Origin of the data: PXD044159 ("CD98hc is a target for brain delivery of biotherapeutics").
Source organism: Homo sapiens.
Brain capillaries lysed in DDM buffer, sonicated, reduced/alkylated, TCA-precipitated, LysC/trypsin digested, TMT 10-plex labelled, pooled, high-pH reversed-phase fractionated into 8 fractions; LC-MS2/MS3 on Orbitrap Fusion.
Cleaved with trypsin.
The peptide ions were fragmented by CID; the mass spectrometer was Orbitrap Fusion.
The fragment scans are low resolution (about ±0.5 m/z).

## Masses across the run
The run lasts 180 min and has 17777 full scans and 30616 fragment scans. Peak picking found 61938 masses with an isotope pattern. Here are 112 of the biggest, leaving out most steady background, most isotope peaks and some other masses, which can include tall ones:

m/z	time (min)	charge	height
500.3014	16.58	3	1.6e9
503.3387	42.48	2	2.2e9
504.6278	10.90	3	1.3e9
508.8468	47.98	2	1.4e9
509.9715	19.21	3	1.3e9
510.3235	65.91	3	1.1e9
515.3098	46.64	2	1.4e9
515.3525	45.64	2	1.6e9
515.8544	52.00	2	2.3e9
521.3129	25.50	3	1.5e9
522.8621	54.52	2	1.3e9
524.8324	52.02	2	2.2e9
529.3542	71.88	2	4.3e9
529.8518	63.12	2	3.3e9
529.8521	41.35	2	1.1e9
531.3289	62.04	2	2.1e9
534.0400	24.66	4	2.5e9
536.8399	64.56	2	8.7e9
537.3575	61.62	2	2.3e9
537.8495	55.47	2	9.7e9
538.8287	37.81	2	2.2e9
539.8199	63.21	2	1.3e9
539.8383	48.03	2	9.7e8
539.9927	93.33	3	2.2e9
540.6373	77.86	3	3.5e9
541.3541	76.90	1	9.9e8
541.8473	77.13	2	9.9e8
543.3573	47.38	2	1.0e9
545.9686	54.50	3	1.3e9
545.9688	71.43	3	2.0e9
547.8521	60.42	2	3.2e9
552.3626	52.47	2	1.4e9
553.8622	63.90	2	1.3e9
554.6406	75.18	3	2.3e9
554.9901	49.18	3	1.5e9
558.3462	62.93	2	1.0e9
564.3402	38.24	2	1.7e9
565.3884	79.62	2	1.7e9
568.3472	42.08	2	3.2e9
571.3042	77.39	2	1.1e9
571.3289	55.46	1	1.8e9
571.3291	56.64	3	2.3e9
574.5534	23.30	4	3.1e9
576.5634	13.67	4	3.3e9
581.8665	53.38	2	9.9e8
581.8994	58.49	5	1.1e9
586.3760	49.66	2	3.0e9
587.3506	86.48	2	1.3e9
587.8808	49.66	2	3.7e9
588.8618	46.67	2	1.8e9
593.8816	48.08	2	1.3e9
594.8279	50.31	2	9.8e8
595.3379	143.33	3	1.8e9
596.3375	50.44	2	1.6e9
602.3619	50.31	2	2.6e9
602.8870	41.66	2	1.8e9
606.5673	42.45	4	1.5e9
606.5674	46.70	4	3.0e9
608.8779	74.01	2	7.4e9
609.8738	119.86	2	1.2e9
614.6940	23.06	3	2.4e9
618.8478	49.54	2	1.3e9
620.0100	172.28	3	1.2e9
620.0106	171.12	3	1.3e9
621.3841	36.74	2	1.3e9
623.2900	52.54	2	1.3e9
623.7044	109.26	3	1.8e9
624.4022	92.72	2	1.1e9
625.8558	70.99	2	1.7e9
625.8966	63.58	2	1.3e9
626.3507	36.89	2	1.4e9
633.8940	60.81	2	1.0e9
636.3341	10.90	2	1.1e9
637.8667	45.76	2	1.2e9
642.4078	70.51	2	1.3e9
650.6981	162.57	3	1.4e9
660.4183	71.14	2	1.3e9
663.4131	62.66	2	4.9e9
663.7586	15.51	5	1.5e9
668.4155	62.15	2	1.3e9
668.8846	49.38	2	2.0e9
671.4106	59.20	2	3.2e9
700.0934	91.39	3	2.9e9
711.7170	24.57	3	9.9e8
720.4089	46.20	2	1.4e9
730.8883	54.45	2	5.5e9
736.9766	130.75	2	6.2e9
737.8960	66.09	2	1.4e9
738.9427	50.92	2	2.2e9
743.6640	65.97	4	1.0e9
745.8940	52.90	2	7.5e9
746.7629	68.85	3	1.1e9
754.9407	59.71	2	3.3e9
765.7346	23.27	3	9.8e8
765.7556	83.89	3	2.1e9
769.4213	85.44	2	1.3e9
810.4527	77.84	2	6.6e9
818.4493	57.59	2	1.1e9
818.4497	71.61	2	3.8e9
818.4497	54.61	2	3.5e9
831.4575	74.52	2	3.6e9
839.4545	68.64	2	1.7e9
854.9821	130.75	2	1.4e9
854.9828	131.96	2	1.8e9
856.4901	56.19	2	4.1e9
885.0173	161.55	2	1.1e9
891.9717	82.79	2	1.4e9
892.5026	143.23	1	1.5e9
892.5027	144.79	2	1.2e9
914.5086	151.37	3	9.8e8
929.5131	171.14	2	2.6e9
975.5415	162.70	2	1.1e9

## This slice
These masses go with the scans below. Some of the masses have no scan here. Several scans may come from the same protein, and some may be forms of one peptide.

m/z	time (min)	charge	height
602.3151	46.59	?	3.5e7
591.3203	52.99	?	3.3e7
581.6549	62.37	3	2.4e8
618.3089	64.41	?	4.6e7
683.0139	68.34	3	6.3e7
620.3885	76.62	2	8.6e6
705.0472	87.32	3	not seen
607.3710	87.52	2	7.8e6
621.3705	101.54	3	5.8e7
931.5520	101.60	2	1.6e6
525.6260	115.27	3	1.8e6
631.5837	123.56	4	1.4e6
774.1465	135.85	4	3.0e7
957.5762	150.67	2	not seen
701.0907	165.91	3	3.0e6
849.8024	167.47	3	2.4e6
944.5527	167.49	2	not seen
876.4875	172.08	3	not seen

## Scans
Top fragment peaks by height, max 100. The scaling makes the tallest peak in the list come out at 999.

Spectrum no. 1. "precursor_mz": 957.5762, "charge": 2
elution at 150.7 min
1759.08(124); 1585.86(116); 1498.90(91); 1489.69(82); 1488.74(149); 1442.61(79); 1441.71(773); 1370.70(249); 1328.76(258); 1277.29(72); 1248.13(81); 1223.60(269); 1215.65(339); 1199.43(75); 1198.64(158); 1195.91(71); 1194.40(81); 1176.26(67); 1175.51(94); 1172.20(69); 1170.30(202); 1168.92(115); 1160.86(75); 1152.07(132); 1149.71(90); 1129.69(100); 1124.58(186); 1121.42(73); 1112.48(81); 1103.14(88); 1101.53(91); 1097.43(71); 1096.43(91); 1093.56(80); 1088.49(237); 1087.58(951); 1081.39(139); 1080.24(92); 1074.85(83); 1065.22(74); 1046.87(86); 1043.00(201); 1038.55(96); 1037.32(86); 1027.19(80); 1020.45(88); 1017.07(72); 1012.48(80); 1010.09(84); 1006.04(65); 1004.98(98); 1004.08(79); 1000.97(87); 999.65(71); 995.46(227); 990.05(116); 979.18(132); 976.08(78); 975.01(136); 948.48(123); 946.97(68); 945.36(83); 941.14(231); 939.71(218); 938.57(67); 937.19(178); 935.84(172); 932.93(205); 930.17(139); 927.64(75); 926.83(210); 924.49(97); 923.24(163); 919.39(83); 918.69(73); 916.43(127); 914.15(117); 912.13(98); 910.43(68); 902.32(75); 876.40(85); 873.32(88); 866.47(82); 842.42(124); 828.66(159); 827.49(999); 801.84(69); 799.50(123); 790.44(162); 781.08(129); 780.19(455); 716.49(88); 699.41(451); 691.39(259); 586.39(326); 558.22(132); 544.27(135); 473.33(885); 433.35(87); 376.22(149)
Call: (+229.16)-VSGLIQPAEVFAPK(+229.16) 99%
Peak identities: 376.22 -> y1, 473.33 -> y2, 544.27 -> y3, 586.39 -> b4, 691.39 -> y4, 699.41 -> b5, 790.44 -> y5, 799.50 -> a6, 827.49 -> b6, 828.66 -> b6 M+1, 919.39 -> y6, 948.48 -> precursor-H2O(2+), 995.46 -> b8, 1087.58 -> y8, 1088.49 -> y8 M+1, 1124.58 -> b9, 1198.64 -> y9-NH3, 1215.65 -> y9, 1223.60 -> b10, 1328.76 -> y10, 1370.70 -> b11, 1441.71 -> y11 or b12, 1498.90 -> y12, 1585.86 -> y13

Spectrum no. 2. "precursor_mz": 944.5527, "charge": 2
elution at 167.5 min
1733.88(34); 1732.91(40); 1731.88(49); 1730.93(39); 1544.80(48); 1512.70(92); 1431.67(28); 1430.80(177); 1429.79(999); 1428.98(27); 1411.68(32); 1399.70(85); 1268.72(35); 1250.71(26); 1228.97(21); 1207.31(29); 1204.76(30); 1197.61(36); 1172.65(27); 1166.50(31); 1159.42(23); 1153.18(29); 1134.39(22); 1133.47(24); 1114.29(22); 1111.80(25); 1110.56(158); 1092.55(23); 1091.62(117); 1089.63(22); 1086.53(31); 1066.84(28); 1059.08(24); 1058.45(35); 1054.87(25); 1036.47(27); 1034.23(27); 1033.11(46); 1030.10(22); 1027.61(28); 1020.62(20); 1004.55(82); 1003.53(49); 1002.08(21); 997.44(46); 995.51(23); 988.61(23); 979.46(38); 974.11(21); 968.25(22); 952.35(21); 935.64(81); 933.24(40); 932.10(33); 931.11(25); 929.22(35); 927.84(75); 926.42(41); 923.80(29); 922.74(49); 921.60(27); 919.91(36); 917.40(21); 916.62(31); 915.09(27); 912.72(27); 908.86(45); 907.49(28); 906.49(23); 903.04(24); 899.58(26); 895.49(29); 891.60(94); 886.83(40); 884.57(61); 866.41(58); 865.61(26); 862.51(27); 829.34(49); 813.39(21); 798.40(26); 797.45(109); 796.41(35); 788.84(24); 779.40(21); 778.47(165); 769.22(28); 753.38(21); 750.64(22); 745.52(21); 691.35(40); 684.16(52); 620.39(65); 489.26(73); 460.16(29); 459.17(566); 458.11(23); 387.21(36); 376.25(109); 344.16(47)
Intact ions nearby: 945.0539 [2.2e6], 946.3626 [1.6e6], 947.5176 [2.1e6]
Call: (+229.16)-NDPQLSLISAMIK(+229.16) 99%
Peak identities: 344.16 -> b1, 376.25 -> y1, 459.17 -> b2, 460.16 -> b2 M+1, 489.26 -> y2, 620.39 -> y3, 691.35 -> y4, 778.47 -> y5, 797.45 -> b5, 798.40 -> b5 M+1, 866.41 -> b6-H2O, 884.57 -> b6, 891.60 -> y6, 935.64 -> precursor-H2O(2+), 979.46 -> b7-H2O, 997.44 -> b7, 1004.55 -> y7, 1091.62 -> y8, 1110.56 -> b8, 1197.61 -> b9, 1204.76 -> y9, 1250.71 -> b10-H2O, 1268.72 -> b10, 1399.70 -> b11, 1429.79 -> y11, 1430.80 -> y11 M+1, 1512.70 -> b12, 1544.80 -> y12

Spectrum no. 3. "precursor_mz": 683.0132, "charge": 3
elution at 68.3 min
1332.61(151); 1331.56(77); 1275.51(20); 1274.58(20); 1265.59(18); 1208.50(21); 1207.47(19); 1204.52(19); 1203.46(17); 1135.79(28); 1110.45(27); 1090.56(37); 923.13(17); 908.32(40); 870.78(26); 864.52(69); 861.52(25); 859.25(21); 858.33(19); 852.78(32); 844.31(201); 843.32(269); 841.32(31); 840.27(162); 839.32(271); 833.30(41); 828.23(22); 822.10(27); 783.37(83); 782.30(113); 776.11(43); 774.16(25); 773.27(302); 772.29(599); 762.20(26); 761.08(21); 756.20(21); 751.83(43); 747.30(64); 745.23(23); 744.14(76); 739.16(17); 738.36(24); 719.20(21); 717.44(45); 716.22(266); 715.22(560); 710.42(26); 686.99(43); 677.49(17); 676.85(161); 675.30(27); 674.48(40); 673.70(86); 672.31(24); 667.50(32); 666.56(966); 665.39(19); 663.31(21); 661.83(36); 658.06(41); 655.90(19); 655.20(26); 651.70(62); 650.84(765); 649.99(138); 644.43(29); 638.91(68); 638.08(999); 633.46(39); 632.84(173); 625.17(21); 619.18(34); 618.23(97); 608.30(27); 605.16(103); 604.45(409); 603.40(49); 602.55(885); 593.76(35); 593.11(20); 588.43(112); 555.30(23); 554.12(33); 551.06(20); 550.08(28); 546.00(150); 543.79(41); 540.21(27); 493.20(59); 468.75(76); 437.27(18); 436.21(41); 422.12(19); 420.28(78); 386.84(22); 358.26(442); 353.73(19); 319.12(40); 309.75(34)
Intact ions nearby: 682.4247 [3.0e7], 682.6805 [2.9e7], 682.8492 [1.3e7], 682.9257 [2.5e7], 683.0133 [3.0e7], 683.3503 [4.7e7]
Call: (+229.16)-LFDM(+15.99)SAFM(+15.99)AGPGNAK(+229.16) 85%; alternatively other 15%
Peak identities: 358.26 -> y5(2+) or y1-H2O, 602.55 -> b8(2+), 604.45 -> y10(2+), 605.16 -> b3, 618.23 -> y4, 619.18 -> y4 M+1, 638.08 -> b9(2+), 666.56 -> b10(2+), 676.85 -> precursor-H2O(3+), 715.22 -> y5 or b11(2+), 772.29 -> y6, 773.27 -> y6 M+1, 839.32 -> b5, 840.27 -> b5 M+1, 843.32 -> y7, 852.78 -> y14(2+), 1208.50 -> y10, 1332.61 -> b10

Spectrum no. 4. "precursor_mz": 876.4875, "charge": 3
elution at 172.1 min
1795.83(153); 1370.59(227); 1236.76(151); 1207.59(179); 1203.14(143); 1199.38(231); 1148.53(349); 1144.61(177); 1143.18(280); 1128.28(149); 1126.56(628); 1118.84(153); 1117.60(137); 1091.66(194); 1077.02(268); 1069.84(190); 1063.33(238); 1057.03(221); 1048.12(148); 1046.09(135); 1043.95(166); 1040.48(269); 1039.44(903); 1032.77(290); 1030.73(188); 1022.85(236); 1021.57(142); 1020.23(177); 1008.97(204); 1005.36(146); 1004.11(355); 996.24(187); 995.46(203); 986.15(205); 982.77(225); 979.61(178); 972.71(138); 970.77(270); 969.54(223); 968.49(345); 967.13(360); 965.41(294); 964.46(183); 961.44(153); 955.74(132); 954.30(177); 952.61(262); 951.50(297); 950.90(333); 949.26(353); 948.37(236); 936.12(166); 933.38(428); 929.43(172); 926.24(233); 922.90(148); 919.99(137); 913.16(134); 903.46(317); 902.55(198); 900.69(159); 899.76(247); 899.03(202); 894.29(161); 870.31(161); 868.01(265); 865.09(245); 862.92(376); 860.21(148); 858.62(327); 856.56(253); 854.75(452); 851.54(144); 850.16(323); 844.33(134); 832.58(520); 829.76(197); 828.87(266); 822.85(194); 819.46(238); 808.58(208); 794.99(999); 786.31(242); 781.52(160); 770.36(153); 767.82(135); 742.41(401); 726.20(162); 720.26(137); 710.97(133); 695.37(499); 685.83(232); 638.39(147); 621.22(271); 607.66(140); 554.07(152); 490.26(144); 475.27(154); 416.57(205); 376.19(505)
Call: (+229.16)-LYDVFGDPAYLQLAHGYVK(+229.16) 90%
Peak identities: 376.19 -> y1, 475.27 -> y2, 638.39 -> y3, 685.83 -> b10(2+), 695.37 -> y4, 710.97 -> y10(2+), 720.26 -> b4, 742.41 -> b11(2+), 794.99 -> y12(2+), 832.58 -> y5, 862.92 -> b13(2+), 903.46 -> y6, 967.13 -> b15(2+), 1004.11 -> y16(2+), 1039.44 -> b7, 1040.48 -> b7 M+1, 1077.02 -> b17(2+), 1117.60 -> b18-H2O(2+), 1126.56 -> b18(2+) or y8-H2O, 1143.18 -> y18(2+), 1144.61 -> y8, 1207.59 -> b9, 1370.59 -> b10, 1795.83 -> b14

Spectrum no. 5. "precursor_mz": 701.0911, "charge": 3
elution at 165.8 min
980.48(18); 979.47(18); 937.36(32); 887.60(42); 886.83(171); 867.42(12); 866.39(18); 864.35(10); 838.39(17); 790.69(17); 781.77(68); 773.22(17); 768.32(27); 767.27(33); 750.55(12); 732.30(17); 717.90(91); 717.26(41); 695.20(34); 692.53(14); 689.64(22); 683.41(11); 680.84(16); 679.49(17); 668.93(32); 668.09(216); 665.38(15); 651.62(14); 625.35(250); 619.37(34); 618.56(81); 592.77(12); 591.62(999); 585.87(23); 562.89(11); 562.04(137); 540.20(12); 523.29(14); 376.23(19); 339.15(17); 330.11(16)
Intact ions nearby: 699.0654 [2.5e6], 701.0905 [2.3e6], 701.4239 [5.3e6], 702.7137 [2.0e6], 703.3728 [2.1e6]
Call: DITPLQVVLPNTALHLK(+229.16) 99%
Peak identities: 562.04 -> y8(2+), 591.62 -> y14(3+), 618.56 -> y9(2+), 625.35 -> y15(3+), 668.09 -> y10(2+), 695.20 -> precursor-H2O(3+), 717.90 -> y11(2+), 767.27 -> b7, 886.83 -> y14(2+)

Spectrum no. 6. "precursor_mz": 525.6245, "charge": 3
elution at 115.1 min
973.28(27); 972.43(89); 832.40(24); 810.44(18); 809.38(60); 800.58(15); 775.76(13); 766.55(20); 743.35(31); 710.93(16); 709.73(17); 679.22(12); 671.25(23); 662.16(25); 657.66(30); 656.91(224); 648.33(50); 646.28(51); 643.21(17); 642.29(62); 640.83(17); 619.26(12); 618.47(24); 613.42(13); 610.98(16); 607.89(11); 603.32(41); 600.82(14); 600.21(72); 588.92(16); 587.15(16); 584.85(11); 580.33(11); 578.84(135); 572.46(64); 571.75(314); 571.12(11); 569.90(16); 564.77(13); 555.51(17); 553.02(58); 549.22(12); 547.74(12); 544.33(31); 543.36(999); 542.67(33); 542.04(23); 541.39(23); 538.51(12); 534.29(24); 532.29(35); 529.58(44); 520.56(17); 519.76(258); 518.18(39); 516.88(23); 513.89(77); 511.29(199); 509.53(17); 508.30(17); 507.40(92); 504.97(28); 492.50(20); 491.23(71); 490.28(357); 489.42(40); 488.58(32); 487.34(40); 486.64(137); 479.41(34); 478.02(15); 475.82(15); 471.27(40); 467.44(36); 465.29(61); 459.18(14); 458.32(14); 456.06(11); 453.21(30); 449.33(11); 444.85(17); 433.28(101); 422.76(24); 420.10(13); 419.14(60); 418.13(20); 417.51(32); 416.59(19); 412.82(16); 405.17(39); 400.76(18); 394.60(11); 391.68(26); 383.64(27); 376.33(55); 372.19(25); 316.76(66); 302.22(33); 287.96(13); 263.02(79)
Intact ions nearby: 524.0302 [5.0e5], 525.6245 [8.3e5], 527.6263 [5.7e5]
Call: (+229.16)-GFDLM(+15.99)YIGGK(+229.16) 99%
Peak identities: 376.33 -> y1, 405.17 -> b5(2+), 433.28 -> y2, 486.64 -> b6(2+), 490.28 -> y3, 491.23 -> y3 M+1, 513.89 -> y7(2+), 519.76 -> precursor-H2O(3+), 543.36 -> b7(2+), 571.75 -> b8(2+) or y8(2+), 603.32 -> y4, 809.38 -> b5, 810.44 -> b5 M+1, 972.43 -> b6, 973.28 -> b6 M+1

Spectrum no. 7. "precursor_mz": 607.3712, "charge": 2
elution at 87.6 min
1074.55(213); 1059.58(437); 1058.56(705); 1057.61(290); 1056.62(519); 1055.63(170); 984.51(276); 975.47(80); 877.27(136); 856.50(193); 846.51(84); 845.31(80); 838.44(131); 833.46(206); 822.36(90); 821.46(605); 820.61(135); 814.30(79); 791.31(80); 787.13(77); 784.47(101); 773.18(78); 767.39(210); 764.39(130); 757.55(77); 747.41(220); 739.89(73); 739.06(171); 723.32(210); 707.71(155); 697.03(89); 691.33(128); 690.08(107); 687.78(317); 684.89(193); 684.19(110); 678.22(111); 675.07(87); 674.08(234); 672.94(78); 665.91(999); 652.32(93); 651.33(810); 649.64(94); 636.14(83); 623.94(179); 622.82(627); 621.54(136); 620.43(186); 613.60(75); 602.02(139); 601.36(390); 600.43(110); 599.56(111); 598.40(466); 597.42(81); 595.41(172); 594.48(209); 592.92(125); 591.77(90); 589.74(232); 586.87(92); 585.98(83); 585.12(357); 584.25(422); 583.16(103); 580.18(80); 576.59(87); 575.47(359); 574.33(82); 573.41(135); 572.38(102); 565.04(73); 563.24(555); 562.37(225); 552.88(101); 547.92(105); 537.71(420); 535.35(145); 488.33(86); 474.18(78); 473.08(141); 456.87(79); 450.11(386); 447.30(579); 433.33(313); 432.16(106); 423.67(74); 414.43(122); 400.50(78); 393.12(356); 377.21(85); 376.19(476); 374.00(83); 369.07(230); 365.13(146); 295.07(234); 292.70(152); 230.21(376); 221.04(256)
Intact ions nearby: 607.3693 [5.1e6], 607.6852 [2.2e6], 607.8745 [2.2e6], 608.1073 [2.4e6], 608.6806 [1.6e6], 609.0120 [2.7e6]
Call: (+229.16)-YGIGFAK(+229.16) 99%
Peak identities: 365.13 -> a1, 376.19 -> y1, 377.21 -> y1 M+1, 393.12 -> b1, 432.16 -> b2-H2O, 447.30 -> y2, 450.11 -> b2, 535.35 -> a3, 563.24 -> b3, 598.40 -> precursor-H2O(2+), 651.33 -> y4, 652.32 -> y4 M+1, 747.41 -> y5-NH3, 764.39 -> y5, 767.39 -> b5, 821.46 -> y6, 822.36 -> y6 M+1, 838.44 -> b6

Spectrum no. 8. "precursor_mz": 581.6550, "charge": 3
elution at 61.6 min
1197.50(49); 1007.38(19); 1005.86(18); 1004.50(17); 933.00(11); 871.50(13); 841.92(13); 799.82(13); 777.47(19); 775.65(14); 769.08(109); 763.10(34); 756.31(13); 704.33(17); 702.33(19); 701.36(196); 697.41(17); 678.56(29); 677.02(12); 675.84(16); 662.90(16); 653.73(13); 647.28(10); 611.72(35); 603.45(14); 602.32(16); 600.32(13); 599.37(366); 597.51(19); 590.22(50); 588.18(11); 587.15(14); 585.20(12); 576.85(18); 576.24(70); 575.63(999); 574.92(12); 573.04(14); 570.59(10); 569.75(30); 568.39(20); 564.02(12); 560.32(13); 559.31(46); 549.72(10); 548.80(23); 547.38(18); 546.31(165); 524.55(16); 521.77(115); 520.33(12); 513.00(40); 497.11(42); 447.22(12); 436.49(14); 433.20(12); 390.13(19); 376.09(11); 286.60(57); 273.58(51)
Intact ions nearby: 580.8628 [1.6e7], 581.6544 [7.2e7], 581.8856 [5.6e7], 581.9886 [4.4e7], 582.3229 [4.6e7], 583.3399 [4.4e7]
Call: (+229.16)-GMP(+15.99)GLP(+15.99)GPAGTP(+15.99)GK(+229.16) 65%; alternatively other 35%
Peak identities: 273.58 -> y3(2+), 513.00 -> y9-H2O(2+), 521.77 -> y9(2+), 546.31 -> y3, 547.38 -> y3 M+1, 548.80 -> b10(2+), 575.63 -> precursor-H2O(3+), 590.22 -> b11-H2O(2+), 599.37 -> b11(2+), 701.36 -> b5, 702.33 -> b5 M+1, 1197.50 -> b11

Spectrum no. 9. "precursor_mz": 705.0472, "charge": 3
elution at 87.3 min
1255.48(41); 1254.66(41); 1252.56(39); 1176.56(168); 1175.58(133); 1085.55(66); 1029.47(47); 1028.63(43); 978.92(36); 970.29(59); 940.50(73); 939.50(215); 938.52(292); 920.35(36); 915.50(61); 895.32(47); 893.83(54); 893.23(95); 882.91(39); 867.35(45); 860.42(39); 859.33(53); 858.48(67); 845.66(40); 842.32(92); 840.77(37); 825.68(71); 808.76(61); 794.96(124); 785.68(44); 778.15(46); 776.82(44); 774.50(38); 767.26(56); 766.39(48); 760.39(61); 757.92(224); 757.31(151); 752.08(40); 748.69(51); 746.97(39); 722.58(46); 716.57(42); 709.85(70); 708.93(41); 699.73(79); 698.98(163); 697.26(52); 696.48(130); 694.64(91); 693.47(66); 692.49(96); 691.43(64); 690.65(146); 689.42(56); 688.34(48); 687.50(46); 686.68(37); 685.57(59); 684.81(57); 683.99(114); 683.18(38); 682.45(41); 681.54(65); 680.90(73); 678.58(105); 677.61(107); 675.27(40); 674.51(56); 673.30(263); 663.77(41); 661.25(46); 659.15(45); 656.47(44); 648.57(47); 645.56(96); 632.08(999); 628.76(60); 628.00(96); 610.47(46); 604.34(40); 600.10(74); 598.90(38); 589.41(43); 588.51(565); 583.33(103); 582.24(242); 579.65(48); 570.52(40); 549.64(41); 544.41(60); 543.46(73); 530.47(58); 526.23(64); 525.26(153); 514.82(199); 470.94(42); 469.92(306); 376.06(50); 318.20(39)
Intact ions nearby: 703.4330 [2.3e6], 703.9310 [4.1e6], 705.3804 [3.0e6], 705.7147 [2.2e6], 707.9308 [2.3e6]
Call: (+229.16)-SGLGSQVGLM(+15.99)P(+15.99)GSVGPVGPR 90%
Peak identities: 469.92 -> y10(2+), 514.82 -> b9(2+), 525.26 -> y5, 582.24 -> y6, 583.33 -> y6 M+1, 588.51 -> b10(2+), 673.30 -> b12(2+), 677.61 -> y14(2+), 698.98 -> precursor-H2O(3+), 757.31 -> b14-H2O(2+), 794.96 -> b15(2+), 858.48 -> b7, 893.23 -> b17(2+), 915.50 -> b8, 938.52 -> y10, 939.50 -> y10 M+1, 1028.63 -> b9, 1085.55 -> y11, 1175.58 -> b10

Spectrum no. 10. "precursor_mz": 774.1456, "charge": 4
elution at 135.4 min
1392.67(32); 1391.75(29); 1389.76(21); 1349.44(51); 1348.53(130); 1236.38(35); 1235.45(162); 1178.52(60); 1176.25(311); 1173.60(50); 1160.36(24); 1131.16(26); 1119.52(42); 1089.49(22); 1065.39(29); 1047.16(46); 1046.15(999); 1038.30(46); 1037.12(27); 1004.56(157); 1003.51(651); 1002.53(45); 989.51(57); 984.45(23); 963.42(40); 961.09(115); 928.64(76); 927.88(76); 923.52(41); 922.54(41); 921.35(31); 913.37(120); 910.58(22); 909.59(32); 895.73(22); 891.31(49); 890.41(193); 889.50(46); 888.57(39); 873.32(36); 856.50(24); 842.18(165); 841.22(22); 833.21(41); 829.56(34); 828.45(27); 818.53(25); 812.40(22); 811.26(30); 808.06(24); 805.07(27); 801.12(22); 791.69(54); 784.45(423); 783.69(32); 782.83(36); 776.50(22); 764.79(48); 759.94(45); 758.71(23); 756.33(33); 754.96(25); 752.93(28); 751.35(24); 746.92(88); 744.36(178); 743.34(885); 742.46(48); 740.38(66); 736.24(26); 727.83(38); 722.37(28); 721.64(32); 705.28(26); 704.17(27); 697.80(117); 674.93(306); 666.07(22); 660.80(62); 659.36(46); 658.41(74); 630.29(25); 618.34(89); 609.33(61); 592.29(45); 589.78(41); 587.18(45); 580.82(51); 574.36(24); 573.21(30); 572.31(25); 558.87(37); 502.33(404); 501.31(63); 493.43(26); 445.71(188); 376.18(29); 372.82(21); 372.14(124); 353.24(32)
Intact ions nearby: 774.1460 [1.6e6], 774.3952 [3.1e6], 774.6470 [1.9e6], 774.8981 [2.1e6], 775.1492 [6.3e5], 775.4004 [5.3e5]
Call: (+229.16)-GFTGLQGLP(+15.99)GPP(+15.99)GPNGEQGSAGIP(+15.99)GPFGPR 35%; alternatively other 65%
Peak identities: 372.14 -> y7(2+), 445.71 -> b7(2+), 502.33 -> b8(2+), 573.21 -> y5, 592.29 -> b4, 630.29 -> y6, 743.34 -> y7, 744.36 -> y7 M+1, 856.50 -> y8, 890.41 -> b7, 891.31 -> b7 M+1, 913.37 -> y9, 961.09 -> y20(2+), 984.45 -> y10, 1003.51 -> b8, 1004.56 -> b8 M+1, 1046.15 -> y22(2+), 1173.60 -> b10, 1176.25 -> b23(2+)

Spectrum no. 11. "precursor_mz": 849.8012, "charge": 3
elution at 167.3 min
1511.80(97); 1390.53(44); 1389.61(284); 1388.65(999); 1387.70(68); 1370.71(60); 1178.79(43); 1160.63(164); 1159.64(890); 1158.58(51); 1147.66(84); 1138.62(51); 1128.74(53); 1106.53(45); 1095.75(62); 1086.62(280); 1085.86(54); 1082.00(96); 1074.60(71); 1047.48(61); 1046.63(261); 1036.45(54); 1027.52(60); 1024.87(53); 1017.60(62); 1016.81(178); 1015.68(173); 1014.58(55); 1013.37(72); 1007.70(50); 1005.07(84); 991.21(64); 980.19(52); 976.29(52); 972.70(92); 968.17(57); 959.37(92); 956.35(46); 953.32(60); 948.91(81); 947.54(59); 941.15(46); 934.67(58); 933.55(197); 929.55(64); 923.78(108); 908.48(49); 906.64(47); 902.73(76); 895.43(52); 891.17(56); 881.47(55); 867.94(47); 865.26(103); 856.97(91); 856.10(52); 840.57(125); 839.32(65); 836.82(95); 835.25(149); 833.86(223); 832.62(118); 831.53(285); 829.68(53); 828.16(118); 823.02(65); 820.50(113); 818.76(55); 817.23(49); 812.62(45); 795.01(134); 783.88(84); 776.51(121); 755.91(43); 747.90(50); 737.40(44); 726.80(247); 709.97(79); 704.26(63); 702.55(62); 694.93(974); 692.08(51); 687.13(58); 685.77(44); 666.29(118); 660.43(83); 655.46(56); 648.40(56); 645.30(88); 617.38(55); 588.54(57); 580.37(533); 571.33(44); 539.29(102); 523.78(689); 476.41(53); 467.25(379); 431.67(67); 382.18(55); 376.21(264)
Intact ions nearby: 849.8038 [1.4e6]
Call: (+229.16)-VSSYPVALIPGQFQEYYK(+229.16) 99%
Peak identities: 376.21 -> y1, 467.25 -> b7(2+), 523.78 -> b8(2+), 539.29 -> y2, 580.37 -> b9(2+), 666.29 -> b4, 694.93 -> y9(2+), 795.01 -> b13(2+), 831.53 -> y4, 832.62 -> y4 M+1, 923.78 -> b15(2+), 933.55 -> b7, 934.67 -> b7 M+1, 959.37 -> y5, 1005.07 -> b16(2+), 1046.63 -> b8, 1047.48 -> b8 M+1, 1086.62 -> b17(2+), 1106.53 -> y6, 1159.64 -> b9, 1160.63 -> b9 M+1, 1388.65 -> y9, 1389.61 -> y9 M+1

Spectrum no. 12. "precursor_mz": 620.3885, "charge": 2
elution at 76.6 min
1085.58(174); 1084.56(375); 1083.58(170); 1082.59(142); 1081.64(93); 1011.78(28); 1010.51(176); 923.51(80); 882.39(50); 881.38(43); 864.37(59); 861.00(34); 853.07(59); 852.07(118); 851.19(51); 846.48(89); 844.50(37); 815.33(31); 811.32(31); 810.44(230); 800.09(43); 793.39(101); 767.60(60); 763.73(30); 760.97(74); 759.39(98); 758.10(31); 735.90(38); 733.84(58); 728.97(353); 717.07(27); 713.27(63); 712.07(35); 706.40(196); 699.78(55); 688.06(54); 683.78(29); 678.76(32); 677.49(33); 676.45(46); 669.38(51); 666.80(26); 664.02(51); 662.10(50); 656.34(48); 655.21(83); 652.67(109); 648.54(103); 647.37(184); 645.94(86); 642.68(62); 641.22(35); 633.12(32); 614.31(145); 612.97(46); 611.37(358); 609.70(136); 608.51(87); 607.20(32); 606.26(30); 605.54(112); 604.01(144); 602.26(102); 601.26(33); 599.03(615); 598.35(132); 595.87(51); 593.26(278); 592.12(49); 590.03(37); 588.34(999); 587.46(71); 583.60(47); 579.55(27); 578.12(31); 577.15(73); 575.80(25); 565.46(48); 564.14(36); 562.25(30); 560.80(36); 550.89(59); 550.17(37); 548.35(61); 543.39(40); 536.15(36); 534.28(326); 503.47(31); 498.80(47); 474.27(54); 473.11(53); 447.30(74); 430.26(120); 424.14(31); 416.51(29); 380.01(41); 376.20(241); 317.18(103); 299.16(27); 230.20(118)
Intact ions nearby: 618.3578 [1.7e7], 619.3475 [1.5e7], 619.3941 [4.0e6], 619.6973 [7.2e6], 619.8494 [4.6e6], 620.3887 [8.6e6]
Call: (+229.16)-SLYLSAK(+229.16) 99%
Peak identities: 317.18 -> b1, 376.20 -> y1, 430.26 -> b2, 447.30 -> y2, 534.28 -> y3, 593.26 -> b3, 611.37 -> precursor-H2O(2+), 647.37 -> y4, 648.54 -> y4 M+1, 706.40 -> b4, 793.39 -> b5, 810.44 -> y5, 811.32 -> y5 M+1, 846.48 -> b6-H2O, 864.37 -> b6, 923.51 -> y6

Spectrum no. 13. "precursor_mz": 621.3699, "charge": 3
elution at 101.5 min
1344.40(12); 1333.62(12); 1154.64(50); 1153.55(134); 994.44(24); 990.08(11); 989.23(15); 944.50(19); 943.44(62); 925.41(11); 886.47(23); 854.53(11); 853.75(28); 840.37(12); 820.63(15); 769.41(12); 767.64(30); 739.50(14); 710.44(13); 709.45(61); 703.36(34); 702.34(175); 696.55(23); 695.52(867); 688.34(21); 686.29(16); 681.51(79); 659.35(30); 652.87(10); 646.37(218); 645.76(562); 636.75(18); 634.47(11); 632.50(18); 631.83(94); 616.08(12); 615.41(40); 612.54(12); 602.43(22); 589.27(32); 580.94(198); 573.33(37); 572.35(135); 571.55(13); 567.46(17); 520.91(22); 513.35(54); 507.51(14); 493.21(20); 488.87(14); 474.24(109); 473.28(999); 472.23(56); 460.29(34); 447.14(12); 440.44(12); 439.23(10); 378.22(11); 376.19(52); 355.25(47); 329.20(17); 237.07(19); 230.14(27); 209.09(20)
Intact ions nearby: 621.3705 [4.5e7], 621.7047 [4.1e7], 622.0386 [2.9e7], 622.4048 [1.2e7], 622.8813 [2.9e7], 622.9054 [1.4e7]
Call: (+229.16)-VMIEPSGPIHVPK(+229.16) 99%
Peak identities: 376.19 -> y1, 472.23 -> b7(2+), 473.28 -> y2, 474.24 -> y2 M+1, 520.91 -> b8(2+), 572.35 -> y3, 573.33 -> b3, 580.94 -> y9(2+), 615.41 -> precursor-H2O(3+), 645.76 -> b10(2+) or y10(2+), 695.52 -> b11(2+), 702.34 -> b4, 703.36 -> b4 M+1, 709.45 -> y4, 710.44 -> y4 M+1, 767.64 -> y12(2+), 886.47 -> b6, 943.44 -> b7, 944.50 -> b7 M+1, 1153.55 -> b9, 1154.64 -> b9 M+1

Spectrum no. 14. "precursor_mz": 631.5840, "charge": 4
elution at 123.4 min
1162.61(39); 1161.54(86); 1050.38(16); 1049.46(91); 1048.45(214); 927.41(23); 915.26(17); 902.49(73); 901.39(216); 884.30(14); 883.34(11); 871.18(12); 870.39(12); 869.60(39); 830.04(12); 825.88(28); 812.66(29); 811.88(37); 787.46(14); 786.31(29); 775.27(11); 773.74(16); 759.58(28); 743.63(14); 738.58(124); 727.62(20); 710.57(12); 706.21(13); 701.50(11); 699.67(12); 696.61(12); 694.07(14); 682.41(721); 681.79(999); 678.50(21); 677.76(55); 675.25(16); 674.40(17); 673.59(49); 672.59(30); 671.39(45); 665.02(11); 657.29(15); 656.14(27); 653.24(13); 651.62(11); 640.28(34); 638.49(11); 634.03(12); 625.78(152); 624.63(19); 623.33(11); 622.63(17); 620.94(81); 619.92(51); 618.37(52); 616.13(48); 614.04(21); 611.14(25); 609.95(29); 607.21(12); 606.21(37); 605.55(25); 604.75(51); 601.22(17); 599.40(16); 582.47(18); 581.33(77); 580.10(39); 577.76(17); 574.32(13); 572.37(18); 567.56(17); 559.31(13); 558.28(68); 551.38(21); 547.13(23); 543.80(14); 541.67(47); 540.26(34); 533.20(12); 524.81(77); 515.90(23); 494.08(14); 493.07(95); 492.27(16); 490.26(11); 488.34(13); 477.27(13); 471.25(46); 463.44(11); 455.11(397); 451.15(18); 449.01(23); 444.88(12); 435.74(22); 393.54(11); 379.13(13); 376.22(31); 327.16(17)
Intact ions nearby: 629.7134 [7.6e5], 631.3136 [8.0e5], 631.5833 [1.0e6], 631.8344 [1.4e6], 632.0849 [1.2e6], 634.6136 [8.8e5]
Call: (+229.16)-AGLSLDDFIPGHLQSHIGSSSR 99%
Peak identities: 455.11 -> y13(3+), 471.25 -> b3, 493.07 -> y5, 494.08 -> y5 M+1, 540.26 -> b4-H2O, 558.28 -> b4, 559.31 -> b4 M+1, 604.75 -> y11(2+), 606.21 -> y6, 607.21 -> y6 M+1, 620.94 -> b10-H2O(2+), 671.39 -> b5, 681.79 -> y13(2+), 738.58 -> y14(2+), 786.31 -> b6, 787.46 -> b6 M+1, 811.88 -> y15(2+), 869.60 -> y16(2+), 901.39 -> b7, 902.49 -> b7 M+1, 1048.45 -> b8, 1049.46 -> b8 M+1, 1161.54 -> b9, 1162.61 -> b9 M+1

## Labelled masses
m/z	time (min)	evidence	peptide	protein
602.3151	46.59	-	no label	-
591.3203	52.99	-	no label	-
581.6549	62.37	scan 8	(+229.16)-GMP(+15.99)GLP(+15.99)GPAGTP(+15.99)GK(+229.16) (uncertain)	COL5A2, if the peptide is right
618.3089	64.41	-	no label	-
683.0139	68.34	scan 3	(+229.16)-LFDM(+15.99)SAFM(+15.99)AGPGNAK(+229.16)	DAG1
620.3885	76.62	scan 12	(+229.16)-SLYLSAK(+229.16)	SBF2
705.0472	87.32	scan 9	(+229.16)-SGLGSQVGLM(+15.99)P(+15.99)GSVGPVGPR	COL5A2
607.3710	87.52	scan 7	(+229.16)-YGIGFAK(+229.16)	WNT7A
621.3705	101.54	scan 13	(+229.16)-VMIEPSGPIHVPK(+229.16)	NPNT
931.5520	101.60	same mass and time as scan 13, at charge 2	(+229.16)-VMIEPSGPIHVPK(+229.16)	NPNT
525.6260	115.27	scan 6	(+229.16)-GFDLM(+15.99)YIGGK(+229.16)	NPNT
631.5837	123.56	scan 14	(+229.16)-AGLSLDDFIPGHLQSHIGSSSR	SORBS3
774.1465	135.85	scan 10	(+229.16)-GFTGLQGLP(+15.99)GPP(+15.99)GPNGEQGSAGIP(+15.99)GPFGPR (only a guess)	COL5A2, if the peptide is right
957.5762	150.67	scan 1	(+229.16)-VSGLIQPAEVFAPK(+229.16)	SBF2
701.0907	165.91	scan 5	DITPLQVVLPNTALHLK(+229.16)	MVP
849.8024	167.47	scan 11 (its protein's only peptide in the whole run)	(+229.16)-VSSYPVALIPGQFQEYYK(+229.16)	PHF10 (rests on one peptide)
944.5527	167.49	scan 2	(+229.16)-NDPQLSLISAMIK(+229.16)	STAM
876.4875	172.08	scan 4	(+229.16)-LYDVFGDPAYLQLAHGYVK(+229.16)	LANCL1

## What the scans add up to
- Scans 1 and 12: 2 peptides of Myotubularin-related protein 13 (SBF2, Q86WG5). These scans cover residues 106-119 and 683-689 of its 1849 residues.
- Scans 6 and 13: 2 peptides of Nephronectin (NPNT, Q6UXI9). These scans cover residues 200-209 and 259-271 of its 565 residues.